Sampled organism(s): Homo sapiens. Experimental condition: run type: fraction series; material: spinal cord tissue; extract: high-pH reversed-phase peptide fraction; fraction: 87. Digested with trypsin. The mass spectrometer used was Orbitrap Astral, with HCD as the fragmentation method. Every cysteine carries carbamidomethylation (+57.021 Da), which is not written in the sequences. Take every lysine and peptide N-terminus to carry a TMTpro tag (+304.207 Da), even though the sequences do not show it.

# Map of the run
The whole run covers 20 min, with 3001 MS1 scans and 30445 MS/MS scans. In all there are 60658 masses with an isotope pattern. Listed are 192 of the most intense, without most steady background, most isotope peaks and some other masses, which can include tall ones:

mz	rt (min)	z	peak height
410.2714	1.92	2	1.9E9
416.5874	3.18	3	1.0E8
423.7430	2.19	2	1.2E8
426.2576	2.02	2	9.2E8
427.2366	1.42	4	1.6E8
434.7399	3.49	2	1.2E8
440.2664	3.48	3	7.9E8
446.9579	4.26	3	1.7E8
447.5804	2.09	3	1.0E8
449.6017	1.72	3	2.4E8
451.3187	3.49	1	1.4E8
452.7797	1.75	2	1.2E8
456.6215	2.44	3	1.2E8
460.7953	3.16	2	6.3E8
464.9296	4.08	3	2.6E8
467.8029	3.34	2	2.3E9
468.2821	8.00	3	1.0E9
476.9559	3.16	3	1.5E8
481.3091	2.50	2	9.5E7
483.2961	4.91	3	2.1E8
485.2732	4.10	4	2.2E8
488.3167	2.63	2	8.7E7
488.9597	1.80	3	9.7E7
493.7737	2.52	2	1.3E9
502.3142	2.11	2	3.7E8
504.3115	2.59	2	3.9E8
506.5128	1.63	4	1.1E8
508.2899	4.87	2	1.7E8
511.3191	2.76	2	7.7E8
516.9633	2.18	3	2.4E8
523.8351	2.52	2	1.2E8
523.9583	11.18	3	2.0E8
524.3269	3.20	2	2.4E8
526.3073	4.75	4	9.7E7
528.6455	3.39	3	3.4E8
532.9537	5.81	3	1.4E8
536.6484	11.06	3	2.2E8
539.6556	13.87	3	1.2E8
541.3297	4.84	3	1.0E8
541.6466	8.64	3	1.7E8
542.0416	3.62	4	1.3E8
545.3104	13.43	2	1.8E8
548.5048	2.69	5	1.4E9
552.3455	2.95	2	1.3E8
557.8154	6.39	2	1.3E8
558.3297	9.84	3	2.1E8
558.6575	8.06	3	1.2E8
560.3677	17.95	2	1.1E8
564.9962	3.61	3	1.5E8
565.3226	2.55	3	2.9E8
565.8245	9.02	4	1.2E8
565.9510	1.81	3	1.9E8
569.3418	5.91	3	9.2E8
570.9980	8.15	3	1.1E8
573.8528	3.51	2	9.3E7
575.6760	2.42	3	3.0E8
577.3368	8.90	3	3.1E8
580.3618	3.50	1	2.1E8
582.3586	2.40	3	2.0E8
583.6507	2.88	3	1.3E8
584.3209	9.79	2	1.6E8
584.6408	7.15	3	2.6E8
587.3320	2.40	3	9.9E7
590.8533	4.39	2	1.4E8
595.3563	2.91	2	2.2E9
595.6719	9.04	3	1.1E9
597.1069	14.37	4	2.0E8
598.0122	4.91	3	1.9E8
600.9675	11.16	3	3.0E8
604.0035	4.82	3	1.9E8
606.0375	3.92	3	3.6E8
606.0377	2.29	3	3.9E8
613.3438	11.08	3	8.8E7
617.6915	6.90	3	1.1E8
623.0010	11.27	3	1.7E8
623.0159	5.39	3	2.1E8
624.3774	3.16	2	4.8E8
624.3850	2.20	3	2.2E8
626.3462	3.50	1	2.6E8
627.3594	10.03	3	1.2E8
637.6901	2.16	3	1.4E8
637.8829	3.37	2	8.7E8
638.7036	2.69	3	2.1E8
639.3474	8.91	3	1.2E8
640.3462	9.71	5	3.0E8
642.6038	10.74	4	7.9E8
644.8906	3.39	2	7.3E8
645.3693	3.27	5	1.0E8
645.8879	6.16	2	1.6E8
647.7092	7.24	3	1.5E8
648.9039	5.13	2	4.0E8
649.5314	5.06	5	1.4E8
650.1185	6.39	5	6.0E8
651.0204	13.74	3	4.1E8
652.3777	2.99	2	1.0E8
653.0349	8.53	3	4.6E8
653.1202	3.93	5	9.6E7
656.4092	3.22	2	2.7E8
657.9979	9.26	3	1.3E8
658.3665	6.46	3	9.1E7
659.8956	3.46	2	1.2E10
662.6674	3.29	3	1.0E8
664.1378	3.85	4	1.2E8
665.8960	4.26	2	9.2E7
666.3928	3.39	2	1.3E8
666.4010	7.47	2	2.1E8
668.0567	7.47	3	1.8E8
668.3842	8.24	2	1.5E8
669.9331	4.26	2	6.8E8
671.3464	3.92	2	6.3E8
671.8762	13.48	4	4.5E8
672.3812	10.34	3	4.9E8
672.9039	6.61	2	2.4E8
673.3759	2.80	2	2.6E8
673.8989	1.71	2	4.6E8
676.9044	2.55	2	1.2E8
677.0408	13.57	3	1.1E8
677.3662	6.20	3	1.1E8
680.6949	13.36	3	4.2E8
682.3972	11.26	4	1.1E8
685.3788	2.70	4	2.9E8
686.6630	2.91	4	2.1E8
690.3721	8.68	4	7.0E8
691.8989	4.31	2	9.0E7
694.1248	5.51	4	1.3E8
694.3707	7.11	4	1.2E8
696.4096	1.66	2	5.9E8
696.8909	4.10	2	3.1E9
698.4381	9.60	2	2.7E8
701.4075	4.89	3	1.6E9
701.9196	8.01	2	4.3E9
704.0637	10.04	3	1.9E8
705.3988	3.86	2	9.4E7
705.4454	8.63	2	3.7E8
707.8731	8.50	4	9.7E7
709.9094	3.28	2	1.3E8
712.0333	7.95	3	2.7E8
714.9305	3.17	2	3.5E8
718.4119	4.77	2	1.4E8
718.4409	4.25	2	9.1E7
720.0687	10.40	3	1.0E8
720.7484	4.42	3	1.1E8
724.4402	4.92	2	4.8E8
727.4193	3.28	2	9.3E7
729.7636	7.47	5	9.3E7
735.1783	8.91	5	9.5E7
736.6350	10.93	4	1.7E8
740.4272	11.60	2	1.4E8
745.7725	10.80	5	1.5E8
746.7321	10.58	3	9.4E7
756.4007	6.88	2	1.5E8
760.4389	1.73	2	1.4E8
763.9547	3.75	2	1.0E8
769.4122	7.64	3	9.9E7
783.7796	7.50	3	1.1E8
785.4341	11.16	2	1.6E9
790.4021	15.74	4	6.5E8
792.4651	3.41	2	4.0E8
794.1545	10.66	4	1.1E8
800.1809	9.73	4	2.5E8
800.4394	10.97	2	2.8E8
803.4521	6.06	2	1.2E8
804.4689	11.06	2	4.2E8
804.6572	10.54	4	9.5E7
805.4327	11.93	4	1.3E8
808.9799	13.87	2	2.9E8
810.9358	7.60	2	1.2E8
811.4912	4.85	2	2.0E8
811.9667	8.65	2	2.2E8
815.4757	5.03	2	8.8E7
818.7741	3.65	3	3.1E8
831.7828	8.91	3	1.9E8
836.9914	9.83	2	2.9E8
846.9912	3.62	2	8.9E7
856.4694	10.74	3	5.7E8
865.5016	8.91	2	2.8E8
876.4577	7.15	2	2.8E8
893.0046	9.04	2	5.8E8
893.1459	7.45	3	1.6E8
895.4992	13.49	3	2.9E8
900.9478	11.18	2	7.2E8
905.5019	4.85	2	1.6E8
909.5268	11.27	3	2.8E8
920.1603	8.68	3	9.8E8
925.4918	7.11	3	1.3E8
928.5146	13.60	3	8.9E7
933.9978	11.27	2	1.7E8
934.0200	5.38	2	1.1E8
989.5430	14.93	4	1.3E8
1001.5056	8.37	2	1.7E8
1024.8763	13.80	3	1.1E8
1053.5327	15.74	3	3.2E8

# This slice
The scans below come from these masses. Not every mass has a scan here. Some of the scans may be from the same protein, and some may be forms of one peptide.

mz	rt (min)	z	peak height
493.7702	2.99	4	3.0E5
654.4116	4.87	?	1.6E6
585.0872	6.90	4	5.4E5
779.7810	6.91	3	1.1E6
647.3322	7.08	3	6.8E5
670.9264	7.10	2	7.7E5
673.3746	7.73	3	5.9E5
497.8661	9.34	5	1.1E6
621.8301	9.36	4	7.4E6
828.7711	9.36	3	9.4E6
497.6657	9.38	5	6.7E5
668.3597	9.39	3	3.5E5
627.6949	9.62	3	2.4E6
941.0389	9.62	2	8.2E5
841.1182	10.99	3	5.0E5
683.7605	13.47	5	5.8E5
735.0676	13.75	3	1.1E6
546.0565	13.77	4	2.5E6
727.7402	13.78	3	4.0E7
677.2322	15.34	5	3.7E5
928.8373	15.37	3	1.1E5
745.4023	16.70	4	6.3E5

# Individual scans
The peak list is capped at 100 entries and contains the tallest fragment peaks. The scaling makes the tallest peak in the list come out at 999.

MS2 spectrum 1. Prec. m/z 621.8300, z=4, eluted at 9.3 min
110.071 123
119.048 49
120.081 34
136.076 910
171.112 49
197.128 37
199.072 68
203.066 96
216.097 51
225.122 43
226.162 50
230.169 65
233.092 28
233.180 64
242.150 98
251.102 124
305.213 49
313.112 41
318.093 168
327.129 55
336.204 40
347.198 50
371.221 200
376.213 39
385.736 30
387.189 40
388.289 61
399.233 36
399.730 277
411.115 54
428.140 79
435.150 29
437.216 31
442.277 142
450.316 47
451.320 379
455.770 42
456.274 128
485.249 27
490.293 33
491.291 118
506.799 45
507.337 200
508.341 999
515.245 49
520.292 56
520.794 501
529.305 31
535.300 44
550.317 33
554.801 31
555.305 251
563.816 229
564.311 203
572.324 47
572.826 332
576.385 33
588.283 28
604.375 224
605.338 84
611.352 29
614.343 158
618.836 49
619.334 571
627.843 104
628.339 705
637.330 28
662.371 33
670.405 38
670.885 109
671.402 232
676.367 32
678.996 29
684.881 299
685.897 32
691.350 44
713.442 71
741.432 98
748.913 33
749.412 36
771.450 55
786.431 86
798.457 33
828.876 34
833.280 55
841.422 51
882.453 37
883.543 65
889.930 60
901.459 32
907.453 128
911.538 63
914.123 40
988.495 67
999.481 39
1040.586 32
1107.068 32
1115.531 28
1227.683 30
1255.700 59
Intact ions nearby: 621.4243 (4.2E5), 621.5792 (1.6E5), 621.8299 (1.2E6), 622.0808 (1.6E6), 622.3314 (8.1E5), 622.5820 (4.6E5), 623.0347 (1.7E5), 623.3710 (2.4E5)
Sequences that fit:
* WLHGLESQIQSDDYGK, probability 0.99
Source protein: Spectrin beta chain, non-erythrocytic 1 (SPTBN1, Q01082)
Interpreted peaks:
ion	m/z
Imm-H	110.07
Imm-Y	136.08
int GL	171.11
int SD	203.07
int SQ	216.10
y1^2	226.16
int QI	242.15
tag ion	305.21
int SDD	318.09
y3^2	336.20
b3^2	371.22
int GLES	387.19
b4^2	399.73
int HGLE	437.22
y1	451.32
b5^2	456.27
b1	491.29
y2	508.34
b6^2	520.79
b7-18^2	555.31
b7^2	564.31
a2	576.39
b2	604.38
b8-18^2	619.33
b8^2	628.34
y3	671.40
b9-17^2	676.37
b9^2	684.88
a3	713.44
b3	741.43
b10^2	748.91
b10^2 13C	749.41
y4	786.43
b4	798.46
b12-17^2	841.42
a5	883.54
y5	901.46
b13^2	907.45
b5	911.54
y6	988.50
b6	1040.59

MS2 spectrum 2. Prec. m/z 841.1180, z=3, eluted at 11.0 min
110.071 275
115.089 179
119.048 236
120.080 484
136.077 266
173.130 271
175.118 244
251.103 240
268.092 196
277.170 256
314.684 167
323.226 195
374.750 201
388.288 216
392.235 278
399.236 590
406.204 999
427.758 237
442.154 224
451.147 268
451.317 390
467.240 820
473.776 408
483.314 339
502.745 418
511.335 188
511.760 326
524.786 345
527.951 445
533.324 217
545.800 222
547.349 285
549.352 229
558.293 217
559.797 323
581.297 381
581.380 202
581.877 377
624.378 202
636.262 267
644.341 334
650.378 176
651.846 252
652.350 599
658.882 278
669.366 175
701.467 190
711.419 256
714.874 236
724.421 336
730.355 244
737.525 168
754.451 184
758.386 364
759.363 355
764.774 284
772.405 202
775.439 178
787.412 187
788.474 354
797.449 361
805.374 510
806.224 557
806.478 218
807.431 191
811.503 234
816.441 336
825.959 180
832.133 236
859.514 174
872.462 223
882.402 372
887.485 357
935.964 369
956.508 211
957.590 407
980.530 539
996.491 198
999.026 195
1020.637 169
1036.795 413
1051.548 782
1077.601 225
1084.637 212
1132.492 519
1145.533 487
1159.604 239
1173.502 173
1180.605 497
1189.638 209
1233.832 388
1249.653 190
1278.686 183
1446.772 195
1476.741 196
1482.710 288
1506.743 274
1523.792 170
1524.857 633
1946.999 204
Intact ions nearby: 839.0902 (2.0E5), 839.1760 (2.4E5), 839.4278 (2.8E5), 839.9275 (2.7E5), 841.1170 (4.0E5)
Sequences that fit:
* DLKPVLDSYVFN[+0.9840]DGSSR, probability 0.95
Source protein: Tumor susceptibility gene 101 protein (TSG101, Q99816)
Interpreted peaks:
ion	m/z
Imm-F	120.08
Imm-Y	136.08
y1	175.12
y4	406.20
b3^2	483.31
b2	533.32
b5^2	581.38
y6	636.26
y8	882.40
y16^2	1051.55
y10	1132.49

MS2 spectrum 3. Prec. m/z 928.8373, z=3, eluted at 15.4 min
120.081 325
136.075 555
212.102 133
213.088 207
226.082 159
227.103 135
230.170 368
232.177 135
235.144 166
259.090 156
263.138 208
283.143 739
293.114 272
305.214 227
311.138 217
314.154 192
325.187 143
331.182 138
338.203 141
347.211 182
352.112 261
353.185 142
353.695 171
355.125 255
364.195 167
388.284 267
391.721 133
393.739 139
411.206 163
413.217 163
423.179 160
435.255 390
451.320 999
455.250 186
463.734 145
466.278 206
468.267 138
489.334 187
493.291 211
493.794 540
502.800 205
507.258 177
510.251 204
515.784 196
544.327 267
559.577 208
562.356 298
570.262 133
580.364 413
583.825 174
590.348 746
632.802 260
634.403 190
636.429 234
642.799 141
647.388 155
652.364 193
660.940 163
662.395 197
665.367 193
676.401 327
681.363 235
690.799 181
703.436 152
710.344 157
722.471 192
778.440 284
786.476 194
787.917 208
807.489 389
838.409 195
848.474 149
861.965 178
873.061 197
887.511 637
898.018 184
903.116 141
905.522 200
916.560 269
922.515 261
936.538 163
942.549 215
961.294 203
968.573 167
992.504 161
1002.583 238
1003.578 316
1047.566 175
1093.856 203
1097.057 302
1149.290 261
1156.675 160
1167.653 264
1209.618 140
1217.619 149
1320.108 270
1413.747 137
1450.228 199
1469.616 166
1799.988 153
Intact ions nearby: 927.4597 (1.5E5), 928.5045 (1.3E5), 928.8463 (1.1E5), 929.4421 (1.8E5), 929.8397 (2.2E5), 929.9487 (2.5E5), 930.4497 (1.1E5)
Sequences that fit:
* DGLITTVYFYELQENLEK picked at isotope +1, probability 0.90
Source protein: Microtubule-associated serine/threonine-protein kinase 1 (MAST1, Q9Y2H9)
Interpreted peaks:
ion	m/z
Imm-F	120.08
Imm-Y	136.08
tag ion	305.21
y1	451.32
a3	562.36
y2	580.36
b3	590.35
b4	703.44
b5-18	786.48
y4	807.49
b6-18	887.51
b6	905.52
parent-18^3	922.52
y5	936.54
y6-17	1047.57
b8	1167.65

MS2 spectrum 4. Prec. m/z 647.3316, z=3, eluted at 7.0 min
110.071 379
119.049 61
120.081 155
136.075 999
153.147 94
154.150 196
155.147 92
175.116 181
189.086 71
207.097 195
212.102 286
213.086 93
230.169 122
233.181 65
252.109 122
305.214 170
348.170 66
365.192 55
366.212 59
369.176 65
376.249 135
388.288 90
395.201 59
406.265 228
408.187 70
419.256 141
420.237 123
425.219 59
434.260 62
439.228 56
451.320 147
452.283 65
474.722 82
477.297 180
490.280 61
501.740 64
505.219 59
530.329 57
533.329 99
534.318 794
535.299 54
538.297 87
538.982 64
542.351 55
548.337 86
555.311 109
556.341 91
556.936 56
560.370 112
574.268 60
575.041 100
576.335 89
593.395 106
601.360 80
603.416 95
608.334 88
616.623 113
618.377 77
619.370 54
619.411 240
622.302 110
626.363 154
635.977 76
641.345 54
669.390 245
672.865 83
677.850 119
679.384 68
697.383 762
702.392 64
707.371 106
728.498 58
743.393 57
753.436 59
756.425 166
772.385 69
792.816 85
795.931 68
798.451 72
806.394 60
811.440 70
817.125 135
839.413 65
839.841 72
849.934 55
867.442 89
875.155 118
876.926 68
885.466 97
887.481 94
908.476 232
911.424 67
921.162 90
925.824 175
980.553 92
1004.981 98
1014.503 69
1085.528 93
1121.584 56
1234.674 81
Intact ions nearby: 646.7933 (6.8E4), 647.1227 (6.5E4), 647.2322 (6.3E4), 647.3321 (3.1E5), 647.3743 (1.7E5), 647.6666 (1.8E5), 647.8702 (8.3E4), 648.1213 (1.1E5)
Sequences that fit:
* TAGYPNVNIHNFTTS, probability 0.99
Source protein: Spectrin beta chain, non-erythrocytic 1 (SPTBN1, Q01082)
Interpreted peaks:
ion	m/z
Imm-H	110.07
Imm-F	120.08
Imm-Y	136.08
y2-18	189.09
y2	207.10
tag ion	305.21
int NIH	365.19
b1	406.27
b2	477.30
b3	534.32
int PNVNI	538.30
y11^2	622.30
a4	669.39
b10-17^2	677.85
b4-18	679.38
b4	697.38
b11^2	743.39
b13^2	867.44
b6	908.48
y9-18	1014.50
b8	1121.58
b9	1234.67

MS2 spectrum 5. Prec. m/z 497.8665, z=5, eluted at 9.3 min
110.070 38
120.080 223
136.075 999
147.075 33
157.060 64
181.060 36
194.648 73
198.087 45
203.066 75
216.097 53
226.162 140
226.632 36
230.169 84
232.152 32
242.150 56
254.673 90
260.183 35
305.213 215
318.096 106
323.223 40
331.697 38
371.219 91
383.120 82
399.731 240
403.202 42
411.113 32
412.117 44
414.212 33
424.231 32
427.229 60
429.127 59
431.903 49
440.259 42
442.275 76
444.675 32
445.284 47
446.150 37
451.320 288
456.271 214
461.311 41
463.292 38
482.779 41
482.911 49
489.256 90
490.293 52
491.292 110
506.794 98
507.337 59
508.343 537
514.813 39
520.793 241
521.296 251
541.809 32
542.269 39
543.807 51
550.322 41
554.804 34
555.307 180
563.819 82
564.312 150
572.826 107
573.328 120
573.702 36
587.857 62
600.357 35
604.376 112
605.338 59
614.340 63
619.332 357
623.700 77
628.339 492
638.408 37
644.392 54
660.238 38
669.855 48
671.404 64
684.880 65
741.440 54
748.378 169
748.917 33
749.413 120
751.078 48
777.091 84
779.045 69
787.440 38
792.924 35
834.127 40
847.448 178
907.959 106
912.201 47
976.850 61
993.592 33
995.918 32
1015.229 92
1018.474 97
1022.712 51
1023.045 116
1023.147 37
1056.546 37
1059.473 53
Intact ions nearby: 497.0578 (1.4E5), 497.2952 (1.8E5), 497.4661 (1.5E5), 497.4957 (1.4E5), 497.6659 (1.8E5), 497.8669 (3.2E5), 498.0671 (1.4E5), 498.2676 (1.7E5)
Sequences that fit:
* WLHGLESQIQSDDYGK picked at isotope +1, probability 0.99
Source protein: Spectrin beta chain, non-erythrocytic 1 (SPTBN1, Q01082)
Interpreted peaks:
ion	m/z
Imm-H	110.07
Imm-Y	136.08
int SQ-18	198.09
int SD	203.07
int SQ	216.10
y1^2	226.16
int QI	242.15
y2^2	254.67
tag ion	305.21
b3^2	371.22
b4^2	399.73
int QSDD	446.15
y1	451.32
b5^2	456.27
a1	463.29
b1	491.29
y2	508.34
b6^2	520.79
b6^2 13C	521.30
b7-18^2	555.31
b7^2	564.31
b2	604.38
b8-18^2	619.33
b8^2	628.34
y3	671.40
b9^2	684.88
b3	741.44
b10^2	748.92
b10^2 13C	749.41

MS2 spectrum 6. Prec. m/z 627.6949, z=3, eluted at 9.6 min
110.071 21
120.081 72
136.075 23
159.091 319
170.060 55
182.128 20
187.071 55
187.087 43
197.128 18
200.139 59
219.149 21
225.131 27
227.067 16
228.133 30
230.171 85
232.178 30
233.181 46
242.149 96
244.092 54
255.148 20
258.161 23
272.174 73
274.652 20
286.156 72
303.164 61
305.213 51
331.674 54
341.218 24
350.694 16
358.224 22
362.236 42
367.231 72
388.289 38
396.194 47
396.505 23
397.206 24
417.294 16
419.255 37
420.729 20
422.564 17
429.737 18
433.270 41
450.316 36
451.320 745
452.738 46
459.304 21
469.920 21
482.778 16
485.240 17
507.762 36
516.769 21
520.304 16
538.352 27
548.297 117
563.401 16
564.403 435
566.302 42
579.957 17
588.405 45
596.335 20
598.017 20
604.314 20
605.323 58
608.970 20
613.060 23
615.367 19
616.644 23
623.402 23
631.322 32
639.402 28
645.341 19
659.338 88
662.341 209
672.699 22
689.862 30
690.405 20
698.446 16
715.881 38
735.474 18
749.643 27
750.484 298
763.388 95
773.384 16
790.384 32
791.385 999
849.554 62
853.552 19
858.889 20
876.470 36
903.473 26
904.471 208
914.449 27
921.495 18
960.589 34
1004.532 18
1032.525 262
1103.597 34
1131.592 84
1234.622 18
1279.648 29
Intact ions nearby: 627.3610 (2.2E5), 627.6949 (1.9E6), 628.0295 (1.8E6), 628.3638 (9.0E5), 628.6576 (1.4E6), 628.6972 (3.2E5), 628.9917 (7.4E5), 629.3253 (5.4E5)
Sequences that fit:
* GGEGGELQVWIK, probability 0.99
Source protein: Synaptotagmin-like protein 4 (SYTL4, Q96C24)
Interpreted peaks:
ion	m/z
Imm-W	159.09
int GE	187.07
int QV-28	200.14
int QV	228.13
int LQ	242.15
int GEG	244.09
int VW-28	258.16
int VW	286.16
tag ion	305.21
int LQV	341.22
b1	362.24
y3-17^2	367.23
b2	419.26
y1	451.32
a3	520.30
b3	548.30
y2	564.40
b4	605.32
b5	662.34
y3	750.48
a6	763.39
b6-18	773.38
b6	791.39
y4	849.55
a7	876.47
b7	904.47
y5-17	960.59
a8	1004.53
b8	1032.53
a9	1103.60
b9	1131.59

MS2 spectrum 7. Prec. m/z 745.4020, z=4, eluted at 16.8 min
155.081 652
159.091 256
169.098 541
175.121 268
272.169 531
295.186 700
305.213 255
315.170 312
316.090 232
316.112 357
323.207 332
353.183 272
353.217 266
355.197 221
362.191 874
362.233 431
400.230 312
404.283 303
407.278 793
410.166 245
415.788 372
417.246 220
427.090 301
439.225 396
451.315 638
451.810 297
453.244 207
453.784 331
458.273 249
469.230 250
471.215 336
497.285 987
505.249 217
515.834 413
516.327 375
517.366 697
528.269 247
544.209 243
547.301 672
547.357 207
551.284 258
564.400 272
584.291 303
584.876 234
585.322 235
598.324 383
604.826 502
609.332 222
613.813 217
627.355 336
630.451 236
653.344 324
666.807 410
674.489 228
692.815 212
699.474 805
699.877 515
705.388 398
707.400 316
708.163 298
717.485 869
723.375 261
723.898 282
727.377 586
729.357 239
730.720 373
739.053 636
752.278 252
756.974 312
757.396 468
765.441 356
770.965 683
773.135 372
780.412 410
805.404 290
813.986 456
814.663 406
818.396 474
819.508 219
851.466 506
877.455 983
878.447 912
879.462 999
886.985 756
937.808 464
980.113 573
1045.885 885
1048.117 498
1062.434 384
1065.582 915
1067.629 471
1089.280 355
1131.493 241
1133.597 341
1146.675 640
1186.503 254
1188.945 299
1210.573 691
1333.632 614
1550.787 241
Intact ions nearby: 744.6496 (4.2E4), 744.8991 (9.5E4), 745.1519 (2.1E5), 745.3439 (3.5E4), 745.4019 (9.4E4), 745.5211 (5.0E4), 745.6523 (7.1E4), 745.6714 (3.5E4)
Sequences that fit:
* VLLSLAEDVLTVSPADGDPGPEPGAPR picked at isotope +2, probability 0.90
Source protein: Alpha-1-syntrophin (SNTA1, Q13424)
Interpreted peaks:
ion	m/z
y1	175.12
y2	272.17
tag ion	305.21
int AED	316.11
y7-18^2	353.18
int VSPA	355.20
y7^2	362.19
y4	400.23
b1	404.28
y9^2	439.23
y5	497.29
b2	517.37
b3	630.45
y14^2	666.81
b4-18	699.47
b4	717.49
y7	723.38
y8	780.41
y9	877.46

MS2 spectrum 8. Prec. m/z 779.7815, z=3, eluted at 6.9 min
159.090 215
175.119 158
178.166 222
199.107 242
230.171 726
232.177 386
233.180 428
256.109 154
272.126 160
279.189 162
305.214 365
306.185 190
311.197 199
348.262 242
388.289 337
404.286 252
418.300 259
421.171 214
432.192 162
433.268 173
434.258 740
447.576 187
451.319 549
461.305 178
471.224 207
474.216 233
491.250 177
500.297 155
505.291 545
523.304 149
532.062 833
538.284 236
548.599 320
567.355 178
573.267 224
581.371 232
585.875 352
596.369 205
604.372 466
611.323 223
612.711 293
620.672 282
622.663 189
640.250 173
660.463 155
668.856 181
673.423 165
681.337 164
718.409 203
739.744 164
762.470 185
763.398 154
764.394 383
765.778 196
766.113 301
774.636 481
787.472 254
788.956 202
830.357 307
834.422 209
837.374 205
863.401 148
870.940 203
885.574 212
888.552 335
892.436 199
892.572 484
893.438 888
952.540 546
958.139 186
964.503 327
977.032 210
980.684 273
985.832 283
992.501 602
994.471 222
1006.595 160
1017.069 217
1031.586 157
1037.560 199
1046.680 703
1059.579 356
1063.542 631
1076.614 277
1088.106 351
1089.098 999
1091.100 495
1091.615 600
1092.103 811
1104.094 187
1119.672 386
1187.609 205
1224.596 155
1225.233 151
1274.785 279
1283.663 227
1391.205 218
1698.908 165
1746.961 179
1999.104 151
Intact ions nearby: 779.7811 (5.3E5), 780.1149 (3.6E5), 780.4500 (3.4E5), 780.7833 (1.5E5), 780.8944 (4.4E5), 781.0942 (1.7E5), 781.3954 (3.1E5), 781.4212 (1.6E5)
Sequences that fit:
* EAVCEVALDYKK, probability 0.99
Source protein: Spectrin beta chain, non-erythrocytic 1 (SPTBN1, Q01082)
Interpreted peaks:
ion	m/z
tag ion	305.21
b1	434.26
y1	451.32
b2	505.29
y4^2	581.37
b3	604.37
y6^2	673.42
b4	764.39
y8^2	787.47
b5	893.44
y11^2	952.54
a6	964.50
b6	992.50
y3	1046.68
b7	1063.54
y5	1274.79

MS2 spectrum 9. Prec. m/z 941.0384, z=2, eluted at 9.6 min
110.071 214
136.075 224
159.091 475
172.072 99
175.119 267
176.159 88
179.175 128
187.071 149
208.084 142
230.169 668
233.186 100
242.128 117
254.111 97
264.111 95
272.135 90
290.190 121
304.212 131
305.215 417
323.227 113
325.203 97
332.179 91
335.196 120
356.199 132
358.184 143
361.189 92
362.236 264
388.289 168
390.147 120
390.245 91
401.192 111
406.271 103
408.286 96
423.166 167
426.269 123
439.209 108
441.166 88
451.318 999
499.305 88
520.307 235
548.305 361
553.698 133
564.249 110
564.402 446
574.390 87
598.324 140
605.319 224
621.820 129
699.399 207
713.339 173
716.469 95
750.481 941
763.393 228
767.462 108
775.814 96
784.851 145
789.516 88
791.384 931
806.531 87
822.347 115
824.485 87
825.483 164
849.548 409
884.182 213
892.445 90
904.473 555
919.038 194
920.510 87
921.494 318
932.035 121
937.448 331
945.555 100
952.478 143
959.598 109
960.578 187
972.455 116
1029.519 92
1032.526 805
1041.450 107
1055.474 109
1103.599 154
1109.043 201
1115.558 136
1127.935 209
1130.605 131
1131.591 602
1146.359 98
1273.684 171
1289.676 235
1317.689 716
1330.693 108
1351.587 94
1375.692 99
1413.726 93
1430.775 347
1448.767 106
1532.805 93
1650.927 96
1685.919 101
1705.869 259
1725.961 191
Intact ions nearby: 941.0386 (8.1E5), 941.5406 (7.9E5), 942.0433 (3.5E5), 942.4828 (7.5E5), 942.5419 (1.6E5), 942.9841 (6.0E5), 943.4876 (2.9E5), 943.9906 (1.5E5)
Same neutral mass as scan 6, at another charge and at about the same time. Recurring here: scan 6's b6, b7, b8, b9, y1, y2, y3 and y4.
Sequences that fit:
* GGEGGELQVWIK, probability 0.99
Source protein: Synaptotagmin-like protein 4 (SYTL4, Q96C24)
Interpreted peaks:
ion	m/z
Imm-W	159.09
int GE	187.07
tag ion	305.22
b1	362.24
y1	451.32
a3	520.31
b3	548.31
y2	564.40
b4	605.32
y3	750.48
a6	763.39
b6	791.38
y4	849.55
b7	904.47
parent-18^2	932.04
y5-17	960.58
b8	1032.53
a9	1103.60
b9	1131.59
a10	1289.68
b10	1317.69
b11-17	1413.73
b11	1430.78

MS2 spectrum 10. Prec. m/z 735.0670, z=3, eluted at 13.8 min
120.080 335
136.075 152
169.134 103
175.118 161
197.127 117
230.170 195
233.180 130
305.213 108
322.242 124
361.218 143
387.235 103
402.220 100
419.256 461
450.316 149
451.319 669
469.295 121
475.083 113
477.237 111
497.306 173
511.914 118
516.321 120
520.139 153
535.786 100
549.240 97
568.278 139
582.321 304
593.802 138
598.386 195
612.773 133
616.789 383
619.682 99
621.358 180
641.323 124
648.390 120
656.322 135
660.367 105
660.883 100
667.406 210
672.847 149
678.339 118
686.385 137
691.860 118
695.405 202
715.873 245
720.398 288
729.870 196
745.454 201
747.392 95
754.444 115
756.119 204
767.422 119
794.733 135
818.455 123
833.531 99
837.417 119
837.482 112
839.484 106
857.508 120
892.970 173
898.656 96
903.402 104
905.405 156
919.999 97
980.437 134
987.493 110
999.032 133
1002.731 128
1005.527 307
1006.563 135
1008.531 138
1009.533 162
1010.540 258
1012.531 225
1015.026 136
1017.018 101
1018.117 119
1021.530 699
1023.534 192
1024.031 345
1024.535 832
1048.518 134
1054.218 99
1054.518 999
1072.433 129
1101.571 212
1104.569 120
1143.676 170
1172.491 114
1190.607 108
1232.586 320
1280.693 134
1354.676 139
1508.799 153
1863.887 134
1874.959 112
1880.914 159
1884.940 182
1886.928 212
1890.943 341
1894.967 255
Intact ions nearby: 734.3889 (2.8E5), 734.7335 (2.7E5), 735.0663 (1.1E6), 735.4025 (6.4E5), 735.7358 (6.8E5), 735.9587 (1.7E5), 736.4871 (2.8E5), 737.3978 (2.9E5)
Sequences that fit:
* NYIVEDGDIIFFK and a sodium ion in place of a proton (+21.982 Da), position not fixed by the fragments, probability 0.90
Source protein: Obg-like ATPase 1 (OLA1, Q9NTK5)
Interpreted peaks:
ion	m/z
Imm-F	120.08
Imm-Y	136.08
tag ion	305.21
b1	419.26
y1	451.32
b2	582.32
y2	598.39
a3	667.41
b3	695.41
y3	745.45
y12^2	892.97
y7	1143.68
b8	1232.59
y8	1280.69
y10	1508.80

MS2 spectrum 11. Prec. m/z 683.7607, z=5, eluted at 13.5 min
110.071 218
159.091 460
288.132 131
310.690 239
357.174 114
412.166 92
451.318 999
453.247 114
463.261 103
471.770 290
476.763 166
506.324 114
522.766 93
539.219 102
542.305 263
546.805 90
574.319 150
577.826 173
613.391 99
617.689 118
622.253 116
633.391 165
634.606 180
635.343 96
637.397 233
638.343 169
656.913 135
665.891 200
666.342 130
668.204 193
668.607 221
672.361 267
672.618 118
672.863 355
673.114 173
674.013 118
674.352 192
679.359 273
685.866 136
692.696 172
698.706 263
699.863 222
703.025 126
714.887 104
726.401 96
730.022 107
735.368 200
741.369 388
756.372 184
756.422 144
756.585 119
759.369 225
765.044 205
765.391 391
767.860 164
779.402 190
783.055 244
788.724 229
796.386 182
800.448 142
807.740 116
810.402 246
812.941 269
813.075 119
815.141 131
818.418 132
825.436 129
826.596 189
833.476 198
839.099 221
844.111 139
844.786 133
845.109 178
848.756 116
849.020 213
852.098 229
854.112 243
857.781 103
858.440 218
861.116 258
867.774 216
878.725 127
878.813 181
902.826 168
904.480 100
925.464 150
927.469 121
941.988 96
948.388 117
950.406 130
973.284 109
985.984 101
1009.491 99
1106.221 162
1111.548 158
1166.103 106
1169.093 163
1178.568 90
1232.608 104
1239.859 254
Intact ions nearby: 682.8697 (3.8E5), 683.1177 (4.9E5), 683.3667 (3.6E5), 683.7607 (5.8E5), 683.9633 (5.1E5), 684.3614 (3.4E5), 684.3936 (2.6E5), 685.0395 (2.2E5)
Sequences that fit:
* VDTVNHLADELINSGHSDAATIAEWK, probability 0.99
Source protein: Spectrin beta chain, non-erythrocytic 1 (SPTBN1, Q01082)
Interpreted peaks:
ion	m/z
Imm-H	110.07
Imm-W	159.09
y2-17^2	310.69
y1	451.32
b6-18^2	476.76
b7^2	542.31
b8^2	577.83
b9^2	635.34
y2	637.40
b16^3	674.01
b16^3 13C	674.35
b10^2	699.86
b17^3	703.03
b18^3	741.37
b19^3	765.04
b20^3	788.72
b12^2	812.94
b14-18^2	904.48
b15^2	941.99
b18^2	1111.55

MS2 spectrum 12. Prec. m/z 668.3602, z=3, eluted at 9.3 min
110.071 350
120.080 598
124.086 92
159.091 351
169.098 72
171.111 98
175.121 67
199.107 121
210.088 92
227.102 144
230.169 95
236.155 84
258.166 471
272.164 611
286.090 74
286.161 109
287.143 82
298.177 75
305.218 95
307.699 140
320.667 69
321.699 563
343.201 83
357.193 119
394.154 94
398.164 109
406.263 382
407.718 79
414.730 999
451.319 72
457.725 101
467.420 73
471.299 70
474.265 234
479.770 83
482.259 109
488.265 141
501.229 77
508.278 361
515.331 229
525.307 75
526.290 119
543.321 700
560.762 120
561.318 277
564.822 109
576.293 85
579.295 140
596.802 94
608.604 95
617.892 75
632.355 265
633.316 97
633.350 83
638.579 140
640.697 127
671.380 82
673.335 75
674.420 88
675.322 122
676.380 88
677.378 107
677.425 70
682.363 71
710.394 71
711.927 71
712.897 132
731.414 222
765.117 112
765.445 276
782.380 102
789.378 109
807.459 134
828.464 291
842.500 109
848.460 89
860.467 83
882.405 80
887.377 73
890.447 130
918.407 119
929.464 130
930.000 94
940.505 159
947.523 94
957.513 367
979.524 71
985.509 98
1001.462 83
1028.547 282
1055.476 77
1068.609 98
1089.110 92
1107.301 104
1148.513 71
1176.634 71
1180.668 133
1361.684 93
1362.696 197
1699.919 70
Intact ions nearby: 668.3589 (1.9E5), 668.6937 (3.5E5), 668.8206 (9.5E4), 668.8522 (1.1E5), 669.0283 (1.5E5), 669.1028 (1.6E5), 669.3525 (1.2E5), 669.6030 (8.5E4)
Sequences that fit:
* THVADFAPEVAWVTR, probability 0.99
Source protein: Bifunctional glutamate/proline--tRNA ligase (EPRS1, P07814)
Interpreted peaks:
ion	m/z
Imm-H	110.07
Imm-F	120.08
Imm-W	159.09
int AP	169.10
int VA	171.11
y1	175.12
int PE-28	199.11
int PE	227.10
b2^2	272.16
b3^2	321.70
int VAW	357.19
b1	406.26
b5^2	414.73
b6^2	488.27
a2	515.33
b2-18	525.31
b2	543.32
y4	561.32
y5	632.36
y6	731.41
b5	828.46
y7	860.47
y8-17	940.51
y8	957.51
y9	1028.55
y12	1361.68

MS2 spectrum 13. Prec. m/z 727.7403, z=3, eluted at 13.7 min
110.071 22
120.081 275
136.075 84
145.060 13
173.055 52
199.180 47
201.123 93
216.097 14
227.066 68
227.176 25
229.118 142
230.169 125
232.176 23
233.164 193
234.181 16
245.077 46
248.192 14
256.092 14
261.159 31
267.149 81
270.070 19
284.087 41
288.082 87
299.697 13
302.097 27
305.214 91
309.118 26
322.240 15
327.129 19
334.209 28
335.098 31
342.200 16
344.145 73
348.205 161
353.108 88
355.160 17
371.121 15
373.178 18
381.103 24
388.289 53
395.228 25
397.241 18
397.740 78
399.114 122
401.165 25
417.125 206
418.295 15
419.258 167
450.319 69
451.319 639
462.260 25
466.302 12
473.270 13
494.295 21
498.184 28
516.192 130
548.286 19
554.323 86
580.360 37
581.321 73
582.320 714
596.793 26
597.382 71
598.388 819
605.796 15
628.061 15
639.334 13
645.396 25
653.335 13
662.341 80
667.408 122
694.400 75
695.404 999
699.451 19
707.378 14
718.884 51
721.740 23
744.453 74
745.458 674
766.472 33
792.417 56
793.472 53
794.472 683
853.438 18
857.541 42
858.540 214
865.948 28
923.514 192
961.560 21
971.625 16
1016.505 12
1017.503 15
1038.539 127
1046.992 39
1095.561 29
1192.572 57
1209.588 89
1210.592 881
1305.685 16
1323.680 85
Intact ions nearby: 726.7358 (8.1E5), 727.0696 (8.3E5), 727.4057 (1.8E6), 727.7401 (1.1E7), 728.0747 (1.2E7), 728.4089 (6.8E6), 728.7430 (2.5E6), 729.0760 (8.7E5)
Relative to scan 10, this peptide measures about 21.98 Da lighter. The peaks in common include scan 10's b1, b2, b3, y1, y2 and y3. Shifted by that mass: scan 10's b8 to 1210.59.
Sequences that fit:
* NYIVEDGDIIFFK, probability 0.99
Source protein: Obg-like ATPase 1 (OLA1, Q9NTK5)
Interpreted peaks:
ion	m/z
Imm-F	120.08
Imm-Y	136.08
int DG-28	145.06
int DG	173.06
int II-28	199.18
int VE-28	201.12
int ED-18	227.07
int II	227.18
int VE	229.12
int IF-28	233.16
int ED	245.08
int IF	261.16
int EDG-18	284.09
int DGD	288.08
y2^2	299.70
int EDG	302.10
tag ion	305.21
int IVE	342.20
int VED	344.15
int VEDG	401.17
int EDGD	417.13
b1	419.26
y1	451.32
a2	554.32
b2	582.32
y2	598.39
a3	667.41
b3	695.40
parent-18^3	721.74
y3	745.46
b4	794.47
y4	858.54
b5	923.51
y5	971.63
b6	1038.54
b7	1095.56
b8-18	1192.57
b8	1210.59
b9	1323.68

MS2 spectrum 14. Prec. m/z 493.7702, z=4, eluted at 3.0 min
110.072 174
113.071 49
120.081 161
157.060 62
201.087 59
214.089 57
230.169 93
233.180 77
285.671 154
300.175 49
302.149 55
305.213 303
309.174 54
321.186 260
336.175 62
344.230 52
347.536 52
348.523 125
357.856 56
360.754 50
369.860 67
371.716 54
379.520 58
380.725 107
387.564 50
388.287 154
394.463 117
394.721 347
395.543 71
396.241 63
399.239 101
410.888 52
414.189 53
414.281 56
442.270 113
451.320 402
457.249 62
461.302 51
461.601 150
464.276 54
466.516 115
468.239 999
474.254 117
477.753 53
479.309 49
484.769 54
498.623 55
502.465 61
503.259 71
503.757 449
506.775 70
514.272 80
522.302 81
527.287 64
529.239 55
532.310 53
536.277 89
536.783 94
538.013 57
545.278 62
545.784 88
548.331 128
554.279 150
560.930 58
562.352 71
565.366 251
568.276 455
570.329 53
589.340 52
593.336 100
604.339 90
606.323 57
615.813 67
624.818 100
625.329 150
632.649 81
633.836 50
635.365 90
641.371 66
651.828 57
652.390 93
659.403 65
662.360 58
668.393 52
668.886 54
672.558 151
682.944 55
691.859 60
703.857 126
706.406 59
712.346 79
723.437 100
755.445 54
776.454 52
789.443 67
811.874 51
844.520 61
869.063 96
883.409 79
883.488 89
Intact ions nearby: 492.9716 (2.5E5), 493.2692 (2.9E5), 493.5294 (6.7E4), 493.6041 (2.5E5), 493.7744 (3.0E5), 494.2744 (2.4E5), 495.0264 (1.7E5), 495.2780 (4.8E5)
Sequences that fit:
* HQAFM[+15.9949]AELASNK picked at isotope +1, probability 0.99
Source protein: Spectrin beta chain, non-erythrocytic 1 (SPTBN1, Q01082)
Interpreted peaks:
ion	m/z
Imm-H	110.07
Imm-F	120.08
int AE	201.09
b2^2	285.67
tag ion	305.21
b3^2	321.19
b4^2	394.72
a1	414.28
b1	442.27
y1	451.32
b5^2	468.24
b6^2	503.76
y2-17	548.33
y2	565.37
b7^2	568.28
b2	570.33
b8-18^2	615.81
b8^2	624.82
y3-17	635.37
b3	641.37
b9-17^2	651.83
y3	652.39
b10^2	703.86
y4-17	706.41
y4	723.44

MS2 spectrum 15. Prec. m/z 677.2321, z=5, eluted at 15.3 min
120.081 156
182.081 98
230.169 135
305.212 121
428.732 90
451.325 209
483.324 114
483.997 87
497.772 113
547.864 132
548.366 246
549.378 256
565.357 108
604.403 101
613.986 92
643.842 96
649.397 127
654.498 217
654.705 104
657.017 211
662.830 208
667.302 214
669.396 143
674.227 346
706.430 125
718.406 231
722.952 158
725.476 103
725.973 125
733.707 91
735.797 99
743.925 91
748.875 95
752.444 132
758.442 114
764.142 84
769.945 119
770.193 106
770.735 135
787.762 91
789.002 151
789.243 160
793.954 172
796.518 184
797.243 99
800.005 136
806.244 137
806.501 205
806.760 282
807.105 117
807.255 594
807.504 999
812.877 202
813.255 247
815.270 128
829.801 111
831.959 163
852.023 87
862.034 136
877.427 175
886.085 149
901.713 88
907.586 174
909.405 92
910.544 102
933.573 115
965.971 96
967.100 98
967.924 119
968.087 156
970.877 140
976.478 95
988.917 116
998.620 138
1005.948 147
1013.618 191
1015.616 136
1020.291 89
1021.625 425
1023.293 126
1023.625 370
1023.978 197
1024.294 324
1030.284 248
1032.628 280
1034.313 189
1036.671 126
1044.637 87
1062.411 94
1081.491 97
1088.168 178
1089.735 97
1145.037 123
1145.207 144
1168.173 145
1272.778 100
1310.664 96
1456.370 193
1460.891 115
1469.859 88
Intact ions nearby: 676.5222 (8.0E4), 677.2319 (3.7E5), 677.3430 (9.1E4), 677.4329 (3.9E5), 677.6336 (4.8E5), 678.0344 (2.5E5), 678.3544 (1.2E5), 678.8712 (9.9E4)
Sequences that fit:
* MLIKLLEVLSGERLPKPTK, probability 0.90
Source protein: Spectrin beta chain, non-erythrocytic 1 (SPTBN1, Q01082)
Interpreted peaks:
ion	m/z
tag ion	305.21
y1	451.33
y7^3	483.32
b4^2	547.86
b5^2	604.40
b7^2	725.48
b7^2 13C	725.97
y8^2	789.00
y10-18^2	852.02
y16^3	907.59
y12^2	967.10
b12^2	968.09
y14^2	1088.17

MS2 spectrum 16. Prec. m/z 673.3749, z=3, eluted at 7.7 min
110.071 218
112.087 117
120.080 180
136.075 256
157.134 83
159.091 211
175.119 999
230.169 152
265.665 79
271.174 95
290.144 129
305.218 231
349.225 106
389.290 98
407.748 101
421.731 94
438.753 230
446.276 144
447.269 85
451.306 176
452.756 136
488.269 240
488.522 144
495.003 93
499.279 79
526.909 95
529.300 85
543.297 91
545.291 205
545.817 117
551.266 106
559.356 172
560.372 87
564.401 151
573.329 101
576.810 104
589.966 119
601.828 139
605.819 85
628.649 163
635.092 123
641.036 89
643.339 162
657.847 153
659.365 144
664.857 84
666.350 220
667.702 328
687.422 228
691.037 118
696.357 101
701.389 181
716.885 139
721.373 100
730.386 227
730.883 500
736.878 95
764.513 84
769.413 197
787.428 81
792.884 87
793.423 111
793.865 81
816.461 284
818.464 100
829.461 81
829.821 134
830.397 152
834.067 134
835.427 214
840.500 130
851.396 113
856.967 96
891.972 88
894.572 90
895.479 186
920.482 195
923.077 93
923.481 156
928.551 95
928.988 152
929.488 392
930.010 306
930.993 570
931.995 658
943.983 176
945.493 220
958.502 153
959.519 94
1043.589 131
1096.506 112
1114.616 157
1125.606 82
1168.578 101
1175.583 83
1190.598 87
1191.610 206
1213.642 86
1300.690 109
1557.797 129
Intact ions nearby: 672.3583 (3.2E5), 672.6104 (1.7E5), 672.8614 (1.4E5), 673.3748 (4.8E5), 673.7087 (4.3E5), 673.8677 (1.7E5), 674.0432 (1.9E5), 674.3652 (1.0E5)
Sequences that fit:
* REQWANLEQLSAIR, probability 0.99
Source protein: Spectrin beta chain, non-erythrocytic 1 (SPTBN1, Q01082)
Interpreted peaks:
ion	m/z
Imm-R-17	112.09
Imm-W	159.09
y1	175.12
y2-17	271.17
y4	446.28
b4^2	452.76
b5^2	488.27
b6^2	545.29
y5	559.36
b2-17	573.33
b7^2	601.83
b8-17^2	657.85
b8^2	666.35
parent-17^3	667.70
y6	687.42
b3-17	701.39
b9-18^2	721.37
b9^2	730.39
y7	816.46
b12-18^2	856.97
b5-17	958.50
y9	1043.59
y10	1114.62
y11	1300.69
y13	1557.80

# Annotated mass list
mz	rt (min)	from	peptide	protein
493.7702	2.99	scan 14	HQAFM[+15.9949]AELASNK picked at isotope +1	SPTBN1
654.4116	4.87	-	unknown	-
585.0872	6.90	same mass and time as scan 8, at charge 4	EAVCEVALDYKK	SPTBN1
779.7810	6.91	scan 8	EAVCEVALDYKK	SPTBN1
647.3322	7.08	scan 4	TAGYPNVNIHNFTTS	SPTBN1
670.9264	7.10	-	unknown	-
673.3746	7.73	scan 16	REQWANLEQLSAIR	SPTBN1
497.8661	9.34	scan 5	WLHGLESQIQSDDYGK picked at isotope +1	SPTBN1
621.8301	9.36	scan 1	WLHGLESQIQSDDYGK	SPTBN1
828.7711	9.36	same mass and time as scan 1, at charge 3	WLHGLESQIQSDDYGK	SPTBN1
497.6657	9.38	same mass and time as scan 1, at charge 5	WLHGLESQIQSDDYGK	SPTBN1
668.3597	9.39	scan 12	THVADFAPEVAWVTR	EPRS1
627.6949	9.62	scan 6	GGEGGELQVWIK	SYTL4
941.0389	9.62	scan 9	GGEGGELQVWIK	SYTL4
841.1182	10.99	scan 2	DLKPVLDSYVFN[+0.9840]DGSSR	TSG101
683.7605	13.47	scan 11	VDTVNHLADELINSGHSDAATIAEWK	SPTBN1
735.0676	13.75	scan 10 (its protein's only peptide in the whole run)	NYIVEDGDIIFFK with a sodium ion in place of a proton (+21.982 Da); the site is not settled	OLA1 (rests on one peptide)
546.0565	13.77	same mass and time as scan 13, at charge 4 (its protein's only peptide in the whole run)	NYIVEDGDIIFFK	OLA1 (rests on one peptide)
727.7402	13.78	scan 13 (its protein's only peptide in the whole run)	NYIVEDGDIIFFK	OLA1 (rests on one peptide)
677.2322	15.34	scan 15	MLIKLLEVLSGERLPKPTK	SPTBN1
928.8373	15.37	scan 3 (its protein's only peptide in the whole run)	DGLITTVYFYELQENLEK picked at isotope +1	MAST1 (rests on one peptide)
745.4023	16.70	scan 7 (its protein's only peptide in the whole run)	VLLSLAEDVLTVSPADGDPGPEPGAPR picked at isotope +2	SNTA1 (rests on one peptide)

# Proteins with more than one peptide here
- Scans 1, 4, 5, 8, 11, 14, 15 and 16: 7 peptides of Spectrin beta chain, non-erythrocytic 1 (SPTBN1, Q01082). These scans cover residues 87-105, 187-201, 723-736, 1316-1327, 1395-1410, 1755-1780 and 2259-2270 of its 2364 residues.